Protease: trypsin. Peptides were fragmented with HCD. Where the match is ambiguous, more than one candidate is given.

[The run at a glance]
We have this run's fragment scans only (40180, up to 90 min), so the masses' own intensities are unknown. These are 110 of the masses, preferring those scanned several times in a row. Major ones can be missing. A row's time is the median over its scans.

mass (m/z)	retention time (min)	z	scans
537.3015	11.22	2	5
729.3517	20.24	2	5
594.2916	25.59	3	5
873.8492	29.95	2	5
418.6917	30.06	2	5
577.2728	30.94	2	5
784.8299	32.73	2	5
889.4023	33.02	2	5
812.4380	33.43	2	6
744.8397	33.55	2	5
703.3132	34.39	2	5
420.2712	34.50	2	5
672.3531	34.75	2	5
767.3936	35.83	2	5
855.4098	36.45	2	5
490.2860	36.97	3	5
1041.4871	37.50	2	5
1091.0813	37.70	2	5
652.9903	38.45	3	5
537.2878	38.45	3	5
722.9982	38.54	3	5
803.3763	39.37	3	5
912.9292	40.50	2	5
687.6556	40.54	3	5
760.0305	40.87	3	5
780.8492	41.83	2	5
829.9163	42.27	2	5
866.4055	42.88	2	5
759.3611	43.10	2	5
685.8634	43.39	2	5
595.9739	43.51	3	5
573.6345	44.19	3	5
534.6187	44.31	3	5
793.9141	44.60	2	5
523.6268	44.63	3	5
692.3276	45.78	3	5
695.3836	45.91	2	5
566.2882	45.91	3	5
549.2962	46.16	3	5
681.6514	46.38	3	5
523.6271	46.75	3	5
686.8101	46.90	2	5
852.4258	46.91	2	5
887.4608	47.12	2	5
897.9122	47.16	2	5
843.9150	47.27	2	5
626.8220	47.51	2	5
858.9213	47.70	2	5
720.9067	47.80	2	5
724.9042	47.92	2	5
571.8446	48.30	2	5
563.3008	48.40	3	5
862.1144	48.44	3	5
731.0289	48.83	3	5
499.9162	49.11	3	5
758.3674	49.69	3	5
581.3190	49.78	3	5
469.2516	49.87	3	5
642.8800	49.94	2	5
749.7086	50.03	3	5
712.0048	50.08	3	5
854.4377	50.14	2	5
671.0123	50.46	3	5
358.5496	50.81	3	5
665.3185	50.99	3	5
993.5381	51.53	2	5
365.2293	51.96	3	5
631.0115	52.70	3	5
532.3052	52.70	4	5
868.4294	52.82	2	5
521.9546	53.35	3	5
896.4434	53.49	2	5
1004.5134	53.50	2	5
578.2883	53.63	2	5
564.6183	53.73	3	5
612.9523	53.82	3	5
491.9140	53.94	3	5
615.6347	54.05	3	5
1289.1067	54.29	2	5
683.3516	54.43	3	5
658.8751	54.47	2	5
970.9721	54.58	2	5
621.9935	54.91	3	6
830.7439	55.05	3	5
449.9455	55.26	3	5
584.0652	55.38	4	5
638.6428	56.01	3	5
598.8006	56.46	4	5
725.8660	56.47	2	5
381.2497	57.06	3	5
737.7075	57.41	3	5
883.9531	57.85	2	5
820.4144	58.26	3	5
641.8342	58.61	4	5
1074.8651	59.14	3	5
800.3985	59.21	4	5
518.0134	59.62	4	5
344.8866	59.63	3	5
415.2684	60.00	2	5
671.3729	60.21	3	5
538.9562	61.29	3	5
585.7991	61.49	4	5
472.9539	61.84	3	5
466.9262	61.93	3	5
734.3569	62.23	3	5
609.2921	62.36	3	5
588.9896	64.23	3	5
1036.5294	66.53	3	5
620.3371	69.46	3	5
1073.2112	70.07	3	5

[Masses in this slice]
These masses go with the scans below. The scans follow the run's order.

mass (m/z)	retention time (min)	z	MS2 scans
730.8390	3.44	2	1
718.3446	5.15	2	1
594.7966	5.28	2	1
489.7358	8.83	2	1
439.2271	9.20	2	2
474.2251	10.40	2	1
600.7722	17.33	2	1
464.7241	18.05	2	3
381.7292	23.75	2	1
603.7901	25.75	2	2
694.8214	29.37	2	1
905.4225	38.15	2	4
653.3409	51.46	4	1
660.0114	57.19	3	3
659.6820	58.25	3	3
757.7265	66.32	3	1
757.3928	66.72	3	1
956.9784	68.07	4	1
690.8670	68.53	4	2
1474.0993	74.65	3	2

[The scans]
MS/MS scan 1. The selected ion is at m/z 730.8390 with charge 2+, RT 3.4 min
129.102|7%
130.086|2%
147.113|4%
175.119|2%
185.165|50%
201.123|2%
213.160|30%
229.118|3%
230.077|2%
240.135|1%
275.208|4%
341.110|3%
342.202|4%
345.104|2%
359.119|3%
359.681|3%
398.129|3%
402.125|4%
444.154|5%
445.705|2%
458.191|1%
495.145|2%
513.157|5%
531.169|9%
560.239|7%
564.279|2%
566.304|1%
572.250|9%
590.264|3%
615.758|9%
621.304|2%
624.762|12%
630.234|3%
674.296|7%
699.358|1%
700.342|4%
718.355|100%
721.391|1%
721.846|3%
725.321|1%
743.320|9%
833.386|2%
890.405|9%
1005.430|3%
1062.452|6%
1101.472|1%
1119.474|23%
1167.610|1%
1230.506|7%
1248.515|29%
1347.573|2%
Assignments: 129.10 y1-H2O+, 130.09 y1-NH3+, 147.11 y1+, 185.17 a2+, 201.12 internal VE-CO, 213.16 b2+, 229.12 internal VE, 230.08 internal GGD, 275.21 y2+, 342.20 b3+, 345.10 internal GDGD, 359.12 internal EGGD, 444.15 internal PGC[+57.0215]E, 445.71 y8++, 560.24 y11++, 564.28 y4+, 572.25 internal PGC[+57.0215]EK, 615.76 y12-H2O++, 621.30 y5+, 624.76 y12++, 674.30 y13++, 700.34 y6-H2O+, 718.36 y6+, 743.32 b8+, 833.39 y7+, 890.41 y8+, 1005.43 y9+, 1062.45 y10+, 1101.47 y11-H2O+, 1119.47 y11+, 1230.51 y12-H2O+, 1248.52 y12+, 1347.57 y13+
Ranking:
- IVEGGDGDPGC[+57.0215]EKK, secure

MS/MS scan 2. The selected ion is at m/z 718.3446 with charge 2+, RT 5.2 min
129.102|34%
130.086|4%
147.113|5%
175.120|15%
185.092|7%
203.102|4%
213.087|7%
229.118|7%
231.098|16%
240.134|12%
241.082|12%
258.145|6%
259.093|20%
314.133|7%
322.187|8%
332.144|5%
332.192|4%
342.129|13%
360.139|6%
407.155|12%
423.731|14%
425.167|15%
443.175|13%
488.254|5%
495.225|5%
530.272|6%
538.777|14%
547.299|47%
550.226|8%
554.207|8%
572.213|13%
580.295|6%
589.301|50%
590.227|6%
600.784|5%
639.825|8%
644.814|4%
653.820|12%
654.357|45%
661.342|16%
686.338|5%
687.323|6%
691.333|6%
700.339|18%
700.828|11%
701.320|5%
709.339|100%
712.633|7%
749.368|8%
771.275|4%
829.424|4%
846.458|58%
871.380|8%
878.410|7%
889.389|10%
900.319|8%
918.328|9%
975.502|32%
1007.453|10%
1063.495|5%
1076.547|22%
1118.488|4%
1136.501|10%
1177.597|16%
Assignments: 175.12 y1+, 185.09 internal TT-H2O, 203.10 internal TT, 231.10 a2+, 240.13 internal EK-H2O, 241.08 b2-H2O+, 258.15 internal EK, 259.09 b2+, 322.19 y2+, 332.14 a3+, 342.13 b3-H2O+, 360.14 b3+, 423.73 y7++, 443.18 b4-H2O+, 488.25 y8++, 530.27 y4-NH3+, 538.78 y9++, 547.30 y4+, 580.30 y10-H2O++, 589.30 y10++, 590.23 b5+, 644.81 y11-H2O++, 653.82 y11++, 661.34 y5+, 709.34 parent-H2O++, 829.42 y7-NH3+, 846.46 y7+, 871.38 b8-H2O+, 889.39 b8+, 975.50 y8+, 1076.55 y9+, 1177.60 y10+
Ranking:
- EETTEKGNPQFR, secure

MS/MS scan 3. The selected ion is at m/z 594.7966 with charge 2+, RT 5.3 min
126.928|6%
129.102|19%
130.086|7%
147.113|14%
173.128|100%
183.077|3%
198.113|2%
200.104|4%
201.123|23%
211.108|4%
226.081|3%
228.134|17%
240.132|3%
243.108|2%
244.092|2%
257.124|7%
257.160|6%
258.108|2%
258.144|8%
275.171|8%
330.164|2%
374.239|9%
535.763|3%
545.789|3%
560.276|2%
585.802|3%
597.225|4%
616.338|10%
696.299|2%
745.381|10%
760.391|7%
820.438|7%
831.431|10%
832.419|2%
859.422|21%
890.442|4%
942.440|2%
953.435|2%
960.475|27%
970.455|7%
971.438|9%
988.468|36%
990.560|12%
Assignments: 129.10 y1-H2O+, 130.09 y1-NH3+, 147.11 y1+, 173.13 a2+, 201.12 b2+, 226.08 internal EN-H2O, 228.13 internal QV, 243.11 internal NQ, 244.09 internal EN, 257.16 y2-H2O+, 258.14 y2-NH3+, 275.17 y2+, 330.16 b3+, 374.24 y3+, 616.34 y5+, 745.38 y6+, 859.42 y7+, 970.46 y8-H2O+, 971.44 y8-NH3+, 988.47 y8+
Ranking:
- SIENENQVQK, secure

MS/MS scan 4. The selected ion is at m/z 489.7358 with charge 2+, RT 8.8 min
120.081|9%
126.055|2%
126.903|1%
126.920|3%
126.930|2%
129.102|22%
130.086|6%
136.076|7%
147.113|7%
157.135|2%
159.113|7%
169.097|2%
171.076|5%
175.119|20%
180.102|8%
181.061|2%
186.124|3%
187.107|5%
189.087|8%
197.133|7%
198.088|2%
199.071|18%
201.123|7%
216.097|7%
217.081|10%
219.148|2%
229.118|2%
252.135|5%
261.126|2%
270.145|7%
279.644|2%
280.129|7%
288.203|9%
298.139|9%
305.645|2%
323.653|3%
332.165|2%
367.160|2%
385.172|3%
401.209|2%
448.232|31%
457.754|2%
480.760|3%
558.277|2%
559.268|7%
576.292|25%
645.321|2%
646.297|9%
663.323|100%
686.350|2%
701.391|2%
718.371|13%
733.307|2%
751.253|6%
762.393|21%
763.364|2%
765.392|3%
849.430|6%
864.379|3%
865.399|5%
Assignments: 159.11 internal SV-CO, 169.10 internal SV-H2O, 175.12 y1+, 187.11 internal SV, 189.09 a2+, 198.09 internal SQ-H2O, 199.07 b2-H2O+, 216.10 internal SQ, 217.08 b2+, 288.20 y2+, 298.14 b3-H2O+, 323.65 y5-NH3++, 332.17 y5++, 385.17 b4-H2O+, 448.23 y3+, 558.28 y4-H2O+, 559.27 y4-NH3+, 576.29 y4+, 646.30 y5-NH3+, 663.32 y5+, 762.39 y6+, 849.43 y7+
Ranking:
- ESVSQC[+57.0215]IR, secure

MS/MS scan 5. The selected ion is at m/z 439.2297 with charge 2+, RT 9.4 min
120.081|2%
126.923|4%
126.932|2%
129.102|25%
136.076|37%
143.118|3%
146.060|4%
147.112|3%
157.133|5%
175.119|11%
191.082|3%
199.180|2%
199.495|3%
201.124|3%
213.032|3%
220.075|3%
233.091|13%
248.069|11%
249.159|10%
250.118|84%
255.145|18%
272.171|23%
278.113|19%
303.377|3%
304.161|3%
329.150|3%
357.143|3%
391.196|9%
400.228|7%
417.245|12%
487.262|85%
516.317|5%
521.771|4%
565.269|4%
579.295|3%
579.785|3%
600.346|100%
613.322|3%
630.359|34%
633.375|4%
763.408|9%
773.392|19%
Assignments: 136.08 imm(Y), 175.12 y1+, 201.12 internal IS, 250.12 a2+, 255.15 y2-NH3+, 272.17 y2+, 278.11 b2+, 391.20 b3+, 400.23 y3+, 487.26 y4+, 600.35 y5+, 763.41 y6+
Ranking:
- NYISQPR, secure

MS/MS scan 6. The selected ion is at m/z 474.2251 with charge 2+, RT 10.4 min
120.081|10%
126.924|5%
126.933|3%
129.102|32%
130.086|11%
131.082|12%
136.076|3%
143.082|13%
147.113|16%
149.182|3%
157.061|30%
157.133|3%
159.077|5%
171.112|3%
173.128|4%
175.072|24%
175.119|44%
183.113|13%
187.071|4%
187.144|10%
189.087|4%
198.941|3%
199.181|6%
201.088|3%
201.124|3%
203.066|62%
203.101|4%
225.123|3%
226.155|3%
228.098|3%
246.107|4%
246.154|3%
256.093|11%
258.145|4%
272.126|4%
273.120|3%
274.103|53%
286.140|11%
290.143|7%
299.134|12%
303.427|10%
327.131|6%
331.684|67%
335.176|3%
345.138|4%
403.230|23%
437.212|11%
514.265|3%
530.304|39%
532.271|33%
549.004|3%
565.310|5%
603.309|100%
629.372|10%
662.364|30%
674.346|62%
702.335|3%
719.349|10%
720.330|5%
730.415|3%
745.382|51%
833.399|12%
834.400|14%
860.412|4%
Assignments: 143.08 internal AA, 159.08 internal DA-CO, 175.07 a2+, 175.12 y1+, 187.07 internal DA, 201.09 internal AE, 203.07 b2+, 246.11 a3+, 256.09 b3-H2O+, 272.13 internal AAE, 273.12 y2-NH3+, 274.10 b3+, 290.14 y2+, 327.13 b4-H2O+, 345.14 b4+, 403.23 y3+, 514.27 y4-H2O+, 532.27 y4+, 603.31 y5+, 674.35 y6+, 745.38 y7+, 860.41 y8+
Ranking:
- SDAAAELDR, secure

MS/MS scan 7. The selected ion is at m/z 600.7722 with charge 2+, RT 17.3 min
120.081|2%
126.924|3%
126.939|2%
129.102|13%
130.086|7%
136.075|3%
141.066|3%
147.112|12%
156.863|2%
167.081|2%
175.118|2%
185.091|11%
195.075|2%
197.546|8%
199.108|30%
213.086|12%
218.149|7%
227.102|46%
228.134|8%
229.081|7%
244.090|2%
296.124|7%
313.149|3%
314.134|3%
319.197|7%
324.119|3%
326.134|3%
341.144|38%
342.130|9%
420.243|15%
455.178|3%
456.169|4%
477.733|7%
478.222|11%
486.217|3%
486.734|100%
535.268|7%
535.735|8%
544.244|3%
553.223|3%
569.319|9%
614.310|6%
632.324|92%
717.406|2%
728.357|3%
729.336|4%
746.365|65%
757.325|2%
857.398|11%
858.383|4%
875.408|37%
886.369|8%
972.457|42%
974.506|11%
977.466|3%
Assignments: 129.10 y1-H2O+, 130.09 y1-NH3+, 147.11 y1+, 185.09 internal DP-CO, 199.11 internal PE-CO, 213.09 internal DP, 218.15 y2+, 227.10 internal PE, 229.08 b2+, 244.09 internal EN, 296.12 internal PDT-H2O, 314.13 internal PDT, 319.20 y3+, 324.12 internal DPE-H2O, 326.13 b3+, 341.14 internal PEN, 342.13 internal DPE, 420.24 y4+, 455.18 b4+, 456.17 internal DPEN, 477.73 y9-H2O++, 478.22 y9-NH3++, 486.22 internal PDTTA, 486.73 y9++, 535.27 y5+, 535.74 y10-NH3++, 544.24 y10++, 553.22 internal PENPD, 614.31 y6-H2O+, 632.32 y6+, 728.36 y7-H2O+, 729.34 y7-NH3+, 746.37 y7+, 857.40 y8-H2O+, 858.38 y8-NH3+, 875.41 y8+, 972.46 y9+
Ranking:
- [+42.0106]-ADPENPDTTAK, secure

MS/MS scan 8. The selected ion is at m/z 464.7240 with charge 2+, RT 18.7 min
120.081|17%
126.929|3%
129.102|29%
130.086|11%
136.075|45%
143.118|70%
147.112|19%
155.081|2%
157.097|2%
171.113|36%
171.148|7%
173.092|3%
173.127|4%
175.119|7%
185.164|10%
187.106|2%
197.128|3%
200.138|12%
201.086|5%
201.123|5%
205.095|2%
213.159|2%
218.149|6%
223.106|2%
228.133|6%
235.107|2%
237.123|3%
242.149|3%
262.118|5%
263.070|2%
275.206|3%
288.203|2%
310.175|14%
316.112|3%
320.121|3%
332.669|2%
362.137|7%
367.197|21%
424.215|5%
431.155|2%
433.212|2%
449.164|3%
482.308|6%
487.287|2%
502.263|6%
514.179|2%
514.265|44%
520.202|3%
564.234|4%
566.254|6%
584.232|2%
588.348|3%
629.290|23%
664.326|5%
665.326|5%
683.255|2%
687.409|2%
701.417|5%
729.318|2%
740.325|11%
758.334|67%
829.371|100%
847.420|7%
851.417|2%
Assignments: 120.08 imm(F), 129.10 y1-H2O+, 130.09 y1-NH3+, 136.08 imm(Y), 143.12 a2+, 147.11 y1+, 171.11 b2+, 173.09 internal AE-CO, 201.09 internal AE, 205.10 internal FG, 310.18 y2+, 316.11 internal AED, 320.12 internal DFG, 367.20 y3+, 449.16 internal EDFG, 514.27 y4+, 629.29 y5+, 740.33 y6-H2O+, 758.33 y6+, 829.37 y7+
Ranking:
- VAEDFGYK, secure

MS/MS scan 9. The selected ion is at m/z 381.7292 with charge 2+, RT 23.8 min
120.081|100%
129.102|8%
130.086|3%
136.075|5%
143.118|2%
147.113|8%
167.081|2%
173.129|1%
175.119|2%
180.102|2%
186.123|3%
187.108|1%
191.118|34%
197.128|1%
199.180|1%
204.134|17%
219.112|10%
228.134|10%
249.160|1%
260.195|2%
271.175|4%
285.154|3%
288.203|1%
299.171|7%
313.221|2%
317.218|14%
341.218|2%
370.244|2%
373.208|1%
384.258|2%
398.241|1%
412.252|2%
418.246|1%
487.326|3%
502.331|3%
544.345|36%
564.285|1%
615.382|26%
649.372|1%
Assignments: 120.08 imm(F), 129.10 y1-H2O+, 130.09 y1-NH3+, 147.11 y1+, 186.12 y2-H2O+, 187.11 y2-NH3+, 191.12 a2+, 204.13 y2+, 219.11 b2+, 228.13 internal GGI, 299.17 internal AGGI, 317.22 y3+, 341.22 internal GGII, 487.33 y5+, 544.35 y6+, 615.38 y7+
Ranking:
- FAGGIIGK, secure

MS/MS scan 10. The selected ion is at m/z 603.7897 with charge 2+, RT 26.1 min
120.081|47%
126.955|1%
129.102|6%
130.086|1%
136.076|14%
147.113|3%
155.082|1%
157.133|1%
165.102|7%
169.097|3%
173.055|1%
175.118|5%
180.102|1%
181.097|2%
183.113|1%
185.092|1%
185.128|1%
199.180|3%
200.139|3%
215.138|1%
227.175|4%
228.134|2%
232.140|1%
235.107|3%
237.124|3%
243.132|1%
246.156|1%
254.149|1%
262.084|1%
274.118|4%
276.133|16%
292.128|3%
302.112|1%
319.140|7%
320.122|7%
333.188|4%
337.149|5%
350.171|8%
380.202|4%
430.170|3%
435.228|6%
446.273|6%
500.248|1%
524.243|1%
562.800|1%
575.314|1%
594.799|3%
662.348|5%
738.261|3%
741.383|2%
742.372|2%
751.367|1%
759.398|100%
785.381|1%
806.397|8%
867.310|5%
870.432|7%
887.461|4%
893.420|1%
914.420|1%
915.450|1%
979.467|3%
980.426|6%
Assignments: 120.08 imm(F), 173.06 b2+, 175.12 y1+, 185.09 internal PS, 215.14 internal IT, 232.14 y2+, 243.13 internal EI, 276.13 internal FQ, 292.13 a3+, 302.11 b3-H2O+, 320.12 b3+, 333.19 y3+, 380.20 y7++, 430.17 b4-H2O+, 435.23 y8-H2O++, 446.27 y4+, 575.31 y5+, 662.35 y6+, 741.38 y7-H2O+, 742.37 y7-NH3+, 759.40 y7+, 870.43 y8-NH3+, 887.46 y8+
Ranking:
- GDFQPSEITGR, secure

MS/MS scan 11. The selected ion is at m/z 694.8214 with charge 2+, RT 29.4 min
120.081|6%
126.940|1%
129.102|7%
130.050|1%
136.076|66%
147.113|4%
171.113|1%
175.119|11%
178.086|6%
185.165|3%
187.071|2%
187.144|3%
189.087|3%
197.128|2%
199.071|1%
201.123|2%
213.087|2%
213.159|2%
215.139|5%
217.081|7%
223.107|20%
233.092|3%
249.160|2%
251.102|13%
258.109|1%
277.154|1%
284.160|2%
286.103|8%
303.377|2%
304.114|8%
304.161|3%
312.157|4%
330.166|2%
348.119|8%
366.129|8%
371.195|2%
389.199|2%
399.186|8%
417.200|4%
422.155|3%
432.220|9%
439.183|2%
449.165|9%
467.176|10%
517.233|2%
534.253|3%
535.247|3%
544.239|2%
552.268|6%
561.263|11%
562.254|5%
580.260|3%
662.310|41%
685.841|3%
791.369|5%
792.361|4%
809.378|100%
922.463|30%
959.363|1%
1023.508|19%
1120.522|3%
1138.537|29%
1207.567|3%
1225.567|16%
Assignments: 120.08 imm(F), 136.08 imm(Y), 175.12 y1+, 187.14 internal TL-CO, 189.09 internal DT-CO, 197.13 internal TL-H2O, 199.07 internal DT-H2O, 215.14 internal TL, 217.08 internal DT, 223.11 a2+, 233.09 b2-H2O+, 251.10 b2+, 258.11 internal EQ, 286.10 internal SDT-H2O, 304.11 internal SDT, 304.16 y2+, 312.16 internal DTL-H2O, 330.17 internal DTL, 348.12 b3-H2O+, 366.13 b3+, 417.20 internal SDTL, 432.22 y3+, 439.18 a4+, 449.17 b4-H2O+, 467.18 b4+, 544.24 y4-NH3+, 552.27 a5+, 561.26 y4+, 562.25 b5-H2O+, 580.26 b5+, 662.31 y5+, 791.37 y6-H2O+, 809.38 y6+, 922.46 y7+, 1023.51 y8+, 1120.52 y9-H2O+, 1138.54 y9+, 1207.57 y10-H2O+, 1225.57 y10+
Ranking:
- YSDTLFTEQER, secure

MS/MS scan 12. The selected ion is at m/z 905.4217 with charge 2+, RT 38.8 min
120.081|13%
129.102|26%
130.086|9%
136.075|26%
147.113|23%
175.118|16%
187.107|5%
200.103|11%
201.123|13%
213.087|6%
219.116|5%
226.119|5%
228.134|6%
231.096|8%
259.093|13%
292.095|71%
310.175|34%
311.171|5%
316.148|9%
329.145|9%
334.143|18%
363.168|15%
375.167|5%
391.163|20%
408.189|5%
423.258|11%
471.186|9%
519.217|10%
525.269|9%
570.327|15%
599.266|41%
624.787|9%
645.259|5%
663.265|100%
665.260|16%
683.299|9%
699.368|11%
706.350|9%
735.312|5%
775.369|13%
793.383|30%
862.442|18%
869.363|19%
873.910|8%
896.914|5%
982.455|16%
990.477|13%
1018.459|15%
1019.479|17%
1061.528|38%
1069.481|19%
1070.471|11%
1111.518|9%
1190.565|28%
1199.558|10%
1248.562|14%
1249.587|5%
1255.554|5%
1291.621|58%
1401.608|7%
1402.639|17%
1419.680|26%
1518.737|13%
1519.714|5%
Assignments: 120.08 imm(F), 129.10 y1-H2O+, 130.09 y1-NH3+, 136.08 imm(Y), 147.11 y1+, 200.10 internal AQ, 213.09 internal TE-H2O, 228.13 internal VQ, 231.10 internal TE, 292.10 b3+, 310.18 y2+, 329.15 internal EAQ, 363.17 a4+, 375.17 internal M[+15.9949]VQ, 391.16 b4+, 423.26 y3+, 519.22 b5+, 570.33 y4+, 699.37 y5+, 862.44 y6+, 896.91 parent-NH3++, 990.48 y7+, 1061.53 y8+, 1190.57 y9+, 1291.62 y10+, 1402.64 y11-NH3+, 1419.68 y11+, 1518.74 y12+
Ranking:
- SGM[+15.9949]VQTEAQYEFIYK, secure

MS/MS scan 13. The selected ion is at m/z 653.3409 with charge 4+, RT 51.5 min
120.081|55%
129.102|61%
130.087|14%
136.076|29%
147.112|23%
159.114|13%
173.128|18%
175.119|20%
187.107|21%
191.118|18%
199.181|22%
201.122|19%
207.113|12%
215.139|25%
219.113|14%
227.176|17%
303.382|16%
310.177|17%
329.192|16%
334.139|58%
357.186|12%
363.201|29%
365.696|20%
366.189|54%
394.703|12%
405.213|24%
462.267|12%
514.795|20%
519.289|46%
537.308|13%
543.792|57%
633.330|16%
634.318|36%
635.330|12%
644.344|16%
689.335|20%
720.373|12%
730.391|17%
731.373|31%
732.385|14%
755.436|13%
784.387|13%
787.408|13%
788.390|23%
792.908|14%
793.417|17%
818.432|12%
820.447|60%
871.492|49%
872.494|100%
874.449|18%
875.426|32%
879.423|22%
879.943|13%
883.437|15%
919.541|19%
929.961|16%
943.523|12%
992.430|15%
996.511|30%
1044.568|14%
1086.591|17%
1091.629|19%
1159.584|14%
Assignments: none made
Ranking: no confident match

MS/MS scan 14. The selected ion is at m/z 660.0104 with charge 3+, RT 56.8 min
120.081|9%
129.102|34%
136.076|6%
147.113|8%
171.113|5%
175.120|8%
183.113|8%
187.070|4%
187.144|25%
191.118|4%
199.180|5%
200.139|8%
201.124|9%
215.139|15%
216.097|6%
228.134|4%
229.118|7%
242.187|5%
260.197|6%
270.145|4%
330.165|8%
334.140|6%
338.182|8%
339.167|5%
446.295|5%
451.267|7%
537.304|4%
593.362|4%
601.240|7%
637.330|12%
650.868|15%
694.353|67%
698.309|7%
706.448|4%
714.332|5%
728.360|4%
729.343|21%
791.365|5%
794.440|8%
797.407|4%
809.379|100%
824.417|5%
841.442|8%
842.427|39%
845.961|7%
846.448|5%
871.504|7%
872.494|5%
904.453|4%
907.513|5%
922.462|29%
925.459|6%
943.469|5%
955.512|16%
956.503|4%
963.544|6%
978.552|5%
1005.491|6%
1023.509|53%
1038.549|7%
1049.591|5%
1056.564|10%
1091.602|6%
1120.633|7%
Assignments: 136.08 imm(Y), 175.12 y1+, 187.07 internal GE, 187.14 internal IT-CO, 201.12 internal DL-CO, 215.14 internal IT, 229.12 internal DL, 242.19 b2+, 330.17 internal TLD, 338.18 y2+, 339.17 y6-NH3++, 451.27 y3+, 637.33 y5+, 694.35 y6+, 729.34 b7+, 791.37 y7-H2O+, 809.38 y7+, 824.42 b8-H2O+, 842.43 b8+, 904.45 y8-H2O+, 922.46 y8+, 955.51 b9+, 1005.49 y9-H2O+, 1023.51 y9+, 1038.55 b10-H2O+, 1056.56 b10+
Ranking:
- IKN[+0.9840]GEADLITLDGGEIYR, probable

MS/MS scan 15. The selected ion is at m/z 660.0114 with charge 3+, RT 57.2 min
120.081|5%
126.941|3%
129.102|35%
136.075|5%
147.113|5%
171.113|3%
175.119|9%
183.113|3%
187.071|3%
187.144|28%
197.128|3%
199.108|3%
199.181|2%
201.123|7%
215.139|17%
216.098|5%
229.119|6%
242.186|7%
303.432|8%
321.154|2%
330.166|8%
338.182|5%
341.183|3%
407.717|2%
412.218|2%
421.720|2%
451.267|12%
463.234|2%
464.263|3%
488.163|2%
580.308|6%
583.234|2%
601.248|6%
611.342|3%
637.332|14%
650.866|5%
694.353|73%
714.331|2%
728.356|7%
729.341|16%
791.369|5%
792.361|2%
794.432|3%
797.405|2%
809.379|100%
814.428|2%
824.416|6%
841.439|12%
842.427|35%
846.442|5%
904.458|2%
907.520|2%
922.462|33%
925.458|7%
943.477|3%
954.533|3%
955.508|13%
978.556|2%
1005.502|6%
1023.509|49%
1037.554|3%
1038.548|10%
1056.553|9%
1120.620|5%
The same precursor as scan 14 and at about the same time. Shared peaks include scan 14's y1+, y2+, y3+, y5+, y6+, y7+, y8+ and y9+.
Assignments: 136.08 imm(Y), 175.12 y1+, 187.07 internal GE, 187.14 internal IT-CO, 197.13 internal IT-H2O, 199.11 b4-NH3++, 201.12 internal DL-CO, 215.14 internal IT, 229.12 internal DL, 242.19 b2+, 321.15 y2-NH3+, 330.17 internal TLD, 338.18 y2+, 421.72 b8++, 451.27 y3+, 580.31 y4+, 637.33 y5+, 694.35 y6+, 729.34 b7+, 791.37 y7-H2O+, 809.38 y7+, 814.43 a8+, 824.42 b8-H2O+, 842.43 b8+, 904.46 y8-H2O+, 922.46 y8+, 955.51 b9+, 1005.50 y9-H2O+, 1023.51 y9+, 1038.55 b10-H2O+, 1056.55 b10+
Ranking:
- IKN[+0.9840]GEADLITLDGGEIYR, probable

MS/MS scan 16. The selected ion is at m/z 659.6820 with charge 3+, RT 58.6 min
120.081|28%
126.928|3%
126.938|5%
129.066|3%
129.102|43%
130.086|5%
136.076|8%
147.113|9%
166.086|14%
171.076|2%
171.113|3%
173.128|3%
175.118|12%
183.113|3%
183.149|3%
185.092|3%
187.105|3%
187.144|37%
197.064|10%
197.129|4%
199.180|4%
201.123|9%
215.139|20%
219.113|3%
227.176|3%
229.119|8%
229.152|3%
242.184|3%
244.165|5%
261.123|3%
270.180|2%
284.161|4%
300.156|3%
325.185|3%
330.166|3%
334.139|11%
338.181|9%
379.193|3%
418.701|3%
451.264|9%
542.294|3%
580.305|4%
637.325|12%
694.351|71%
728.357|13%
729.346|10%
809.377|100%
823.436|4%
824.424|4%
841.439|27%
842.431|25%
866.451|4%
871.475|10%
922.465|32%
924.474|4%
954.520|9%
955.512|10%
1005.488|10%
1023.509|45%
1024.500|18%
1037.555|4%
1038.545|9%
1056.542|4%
Against scan 14, this peptide measures about 0.99 Da lighter. Recurring here: that scan's y1+, y2+, y3+, y5+, y6+, y7+, y8+ and y9+. Moved by the same mass: that scan's b7+ to 728.36, b8+ to 841.44, b9+ to 954.52.
Assignments: 136.08 imm(Y), 175.12 y1+, 187.14 internal IT-CO, 197.13 internal IT-H2O, 199.18 internal LI-CO, 201.12 internal DL-CO, 215.14 internal IT, 227.18 internal LI, 229.12 internal DL, 242.18 b2+, 300.16 internal ADL, 330.17 internal TLD, 338.18 y2+, 451.26 y3+, 542.29 b5+, 580.31 y4+, 637.33 y5+, 694.35 y6+, 728.36 b7+, 809.38 y7+, 823.44 b8-H2O+, 824.42 b8-NH3+, 841.44 b8+, 922.47 y8+, 954.52 b9+, 1005.49 y9-H2O+, 1023.51 y9+, 1037.56 b10-H2O+, 1038.55 b10-NH3+
Ranking:
- IKNGEADLITLDGGEIYR, secure

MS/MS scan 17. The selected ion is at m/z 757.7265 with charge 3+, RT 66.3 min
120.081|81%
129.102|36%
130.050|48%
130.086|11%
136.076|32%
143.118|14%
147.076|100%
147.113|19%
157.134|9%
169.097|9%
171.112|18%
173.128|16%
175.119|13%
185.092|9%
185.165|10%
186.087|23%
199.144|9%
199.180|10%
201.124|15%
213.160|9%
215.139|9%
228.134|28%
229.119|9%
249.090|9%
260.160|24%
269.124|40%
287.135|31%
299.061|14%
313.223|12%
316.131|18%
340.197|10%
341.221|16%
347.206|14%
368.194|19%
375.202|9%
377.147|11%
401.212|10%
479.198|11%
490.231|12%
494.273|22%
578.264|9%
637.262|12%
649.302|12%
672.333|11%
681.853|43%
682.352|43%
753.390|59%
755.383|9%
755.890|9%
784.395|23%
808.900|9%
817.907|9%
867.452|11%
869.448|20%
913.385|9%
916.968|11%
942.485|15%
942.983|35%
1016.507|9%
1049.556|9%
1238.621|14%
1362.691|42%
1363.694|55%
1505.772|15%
Assignments: 120.08 imm(F), 129.10 y1-H2O+, 130.09 y1-NH3+, 147.11 y1+, 186.09 b2+, 228.13 internal GLG, 269.12 b3-H2O+, 287.14 b3+, 347.21 internal KFA, 368.19 b4-H2O+, 375.20 internal FGLG, 681.85 y12++, 682.35 y12++ iso1, 755.38 y13++, 755.89 y13++ iso1, 942.49 y17++, 942.98 y17++ iso1, 1049.56 y9+, 1362.69 y12+, 1363.69 y12+ iso1
Ranking:
- ANTVFGLGFPSEAELNKFAEK selected as M+2, probable

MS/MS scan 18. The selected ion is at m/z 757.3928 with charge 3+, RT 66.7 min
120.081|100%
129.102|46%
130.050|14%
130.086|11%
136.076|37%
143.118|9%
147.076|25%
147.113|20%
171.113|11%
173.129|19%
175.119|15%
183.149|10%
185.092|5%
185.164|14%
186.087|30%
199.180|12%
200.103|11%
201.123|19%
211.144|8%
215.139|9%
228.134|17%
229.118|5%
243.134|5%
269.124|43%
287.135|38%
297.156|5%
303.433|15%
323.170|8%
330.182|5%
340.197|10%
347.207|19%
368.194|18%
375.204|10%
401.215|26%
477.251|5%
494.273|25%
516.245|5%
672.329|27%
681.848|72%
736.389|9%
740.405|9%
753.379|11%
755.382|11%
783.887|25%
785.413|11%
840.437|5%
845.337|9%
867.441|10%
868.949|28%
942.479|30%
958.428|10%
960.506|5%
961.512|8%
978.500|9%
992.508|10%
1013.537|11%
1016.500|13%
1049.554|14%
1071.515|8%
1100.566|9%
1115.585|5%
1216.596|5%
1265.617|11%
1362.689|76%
Assignments: 120.08 imm(F), 129.10 y1-H2O+, 130.09 y1-NH3+, 143.12 internal GL-CO, 147.11 y1+, 171.11 internal GL, 173.13 internal TV-CO, 185.09 internal PS, 186.09 b2+, 201.12 internal TV, 215.14 internal EL-CO, 228.13 internal LN, 243.13 internal EL, 269.12 b3-H2O+, 287.14 b3+, 347.21 internal KFA, 368.19 b4-H2O+, 375.20 internal FGLG, 516.25 b5-NH3+, 681.85 y12++, 736.39 y6+, 755.38 y13++, 783.89 y14++, 840.44 y15++, 868.95 y16++, 942.48 y17++, 960.51 y8-H2O+, 961.51 y8-H2O+ iso1, 1049.55 y9+, 1362.69 y12+
Ranking:
- ANTVFGLGFPSEAELNKFAEK selected as M+1, secure

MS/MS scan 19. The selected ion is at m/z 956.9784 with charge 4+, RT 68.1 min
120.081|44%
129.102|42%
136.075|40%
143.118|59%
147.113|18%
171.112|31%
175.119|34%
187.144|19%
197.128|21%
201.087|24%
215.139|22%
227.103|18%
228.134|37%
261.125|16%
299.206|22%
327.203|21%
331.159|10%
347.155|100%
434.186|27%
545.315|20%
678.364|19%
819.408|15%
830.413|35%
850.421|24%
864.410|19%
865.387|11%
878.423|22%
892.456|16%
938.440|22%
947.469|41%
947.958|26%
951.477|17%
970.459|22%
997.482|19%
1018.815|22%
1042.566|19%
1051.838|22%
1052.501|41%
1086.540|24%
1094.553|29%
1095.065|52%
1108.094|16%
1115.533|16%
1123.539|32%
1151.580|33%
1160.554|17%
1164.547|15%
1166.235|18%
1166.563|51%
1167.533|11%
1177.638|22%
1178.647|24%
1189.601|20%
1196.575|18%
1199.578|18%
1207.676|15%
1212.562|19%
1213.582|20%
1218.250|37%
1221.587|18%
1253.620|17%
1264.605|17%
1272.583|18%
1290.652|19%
Assignments: 120.08 imm(F), 136.08 imm(Y), 143.12 a2+, 171.11 b2+, 175.12 y1+, 228.13 b3+, 299.21 a4+, 327.20 b4+, 545.32 y4+, 830.41 y14++, 938.44 y7+, 947.47 y16++, 1018.82 y26+++, 1051.84 y27+++, 1086.54 y19-NH3++, 1095.07 y19++, 1166.24 y30+++, 1166.56 y30+++ iso1, 1218.25 y32+++
Ranking:
- AVGVETLVFSC[+57.0215]DQDLPVVYAPTGPVNRDYDDVRR selected as M+2, probable

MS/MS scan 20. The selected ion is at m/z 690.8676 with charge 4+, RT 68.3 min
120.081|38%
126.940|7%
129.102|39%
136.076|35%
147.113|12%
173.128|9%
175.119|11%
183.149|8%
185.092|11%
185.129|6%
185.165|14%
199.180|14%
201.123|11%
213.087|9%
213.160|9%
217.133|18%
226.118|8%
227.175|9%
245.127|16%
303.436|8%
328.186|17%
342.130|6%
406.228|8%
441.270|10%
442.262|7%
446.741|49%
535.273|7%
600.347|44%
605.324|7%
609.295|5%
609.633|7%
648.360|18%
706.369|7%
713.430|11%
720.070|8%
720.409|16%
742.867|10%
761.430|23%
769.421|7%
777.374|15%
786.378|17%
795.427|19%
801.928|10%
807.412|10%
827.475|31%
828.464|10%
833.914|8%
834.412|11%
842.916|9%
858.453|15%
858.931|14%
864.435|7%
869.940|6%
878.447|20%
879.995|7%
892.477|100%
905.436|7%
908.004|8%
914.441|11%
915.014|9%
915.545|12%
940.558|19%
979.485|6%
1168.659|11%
Assignments: 120.08 imm(F), 129.10 y1-H2O+, 136.08 imm(Y), 147.11 y1+, 185.13 internal LA, 201.12 y2-NH3+, 217.13 internal PF-CO, 245.13 internal PF, 406.23 y4+, 442.26 b4+, 446.74 y8++, 535.27 y5+, 605.32 b5+, 648.36 y6+, 706.37 b6+, 742.87 b13++, 777.37 b14-H2O++, 786.38 b14++, 795.43 y7+, 807.41 b7+, 833.91 b15-H2O++, 834.41 b15-NH3++, 842.92 b15++, 869.94 b16-NH3++, 878.45 b8+, 892.48 y8+
Ranking:
- KVVDYTTAKEYADSLAIPFLETSAK, secure

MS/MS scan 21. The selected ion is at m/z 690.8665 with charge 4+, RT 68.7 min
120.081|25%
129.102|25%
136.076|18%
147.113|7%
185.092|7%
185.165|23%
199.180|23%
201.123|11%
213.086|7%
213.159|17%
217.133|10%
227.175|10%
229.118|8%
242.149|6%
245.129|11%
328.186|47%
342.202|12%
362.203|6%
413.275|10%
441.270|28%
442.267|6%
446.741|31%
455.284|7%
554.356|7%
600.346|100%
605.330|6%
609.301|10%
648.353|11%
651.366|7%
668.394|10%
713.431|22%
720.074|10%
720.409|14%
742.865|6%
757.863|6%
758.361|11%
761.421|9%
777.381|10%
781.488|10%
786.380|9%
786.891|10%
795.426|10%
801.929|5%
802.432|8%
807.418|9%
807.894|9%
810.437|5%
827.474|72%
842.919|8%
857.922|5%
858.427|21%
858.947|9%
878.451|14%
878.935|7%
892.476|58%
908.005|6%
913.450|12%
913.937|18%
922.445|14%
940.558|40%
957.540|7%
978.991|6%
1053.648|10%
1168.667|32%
The same precursor as scan 20 and at about the same time. The peaks in common include that scan's b13++, b14++, b15++, y1+, y6+, y7+, y8+ and y8++.
Assignments: 120.08 imm(F), 129.10 y1-H2O+, 136.08 imm(Y), 147.11 y1+, 201.12 y2-NH3+, 442.27 b4+, 446.74 y8++, 605.33 b5+, 609.30 y22++++, 648.35 y6+, 742.87 b13++, 777.38 b14-H2O++, 786.38 b14++, 795.43 y7+, 807.42 b7+, 842.92 b15++, 878.45 b8+, 892.48 y8+
Ranking:
- KVVDYTTAKEYADSLAIPFLETSAK, probable

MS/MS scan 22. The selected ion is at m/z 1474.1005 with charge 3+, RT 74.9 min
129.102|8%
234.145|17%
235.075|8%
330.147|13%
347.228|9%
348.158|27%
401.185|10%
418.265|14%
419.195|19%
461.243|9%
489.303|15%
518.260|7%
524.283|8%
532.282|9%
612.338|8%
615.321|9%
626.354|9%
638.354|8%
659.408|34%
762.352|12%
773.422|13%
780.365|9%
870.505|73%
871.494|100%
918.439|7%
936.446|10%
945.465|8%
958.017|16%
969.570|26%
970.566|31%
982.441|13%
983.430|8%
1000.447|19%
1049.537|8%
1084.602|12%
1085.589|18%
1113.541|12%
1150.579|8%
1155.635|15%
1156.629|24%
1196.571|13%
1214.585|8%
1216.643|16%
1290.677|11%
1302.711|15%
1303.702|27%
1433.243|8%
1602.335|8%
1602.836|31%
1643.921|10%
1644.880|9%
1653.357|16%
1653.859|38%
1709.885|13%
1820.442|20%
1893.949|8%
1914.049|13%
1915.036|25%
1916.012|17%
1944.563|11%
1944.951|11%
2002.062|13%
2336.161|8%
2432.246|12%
Assignments: none made
Ranking: not identified

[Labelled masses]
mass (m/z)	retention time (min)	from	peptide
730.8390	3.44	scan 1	IVEGGDGDPGC[+57.0215]EKK
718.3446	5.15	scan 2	EETTEKGNPQFR
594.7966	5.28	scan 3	SIENENQVQK
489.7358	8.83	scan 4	ESVSQC[+57.0215]IR
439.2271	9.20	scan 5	NYISQPR
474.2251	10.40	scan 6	SDAAAELDR
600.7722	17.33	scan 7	[+42.0106]-ADPENPDTTAK
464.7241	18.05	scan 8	VAEDFGYK
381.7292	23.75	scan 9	FAGGIIGK
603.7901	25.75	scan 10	GDFQPSEITGR
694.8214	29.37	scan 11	YSDTLFTEQER
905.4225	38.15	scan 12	SGM[+15.9949]VQTEAQYEFIYK
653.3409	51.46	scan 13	unknown
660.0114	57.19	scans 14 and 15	IKN[+0.9840]GEADLITLDGGEIYR
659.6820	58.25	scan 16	IKNGEADLITLDGGEIYR
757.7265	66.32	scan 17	ANTVFGLGFPSEAELNKFAEK selected as M+2
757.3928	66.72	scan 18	ANTVFGLGFPSEAELNKFAEK selected as M+1
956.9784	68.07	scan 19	AVGVETLVFSC[+57.0215]DQDLPVVYAPTGPVNRDYDDVRR selected as M+2
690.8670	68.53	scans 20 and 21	KVVDYTTAKEYADSLAIPFLETSAK
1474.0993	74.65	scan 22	unknown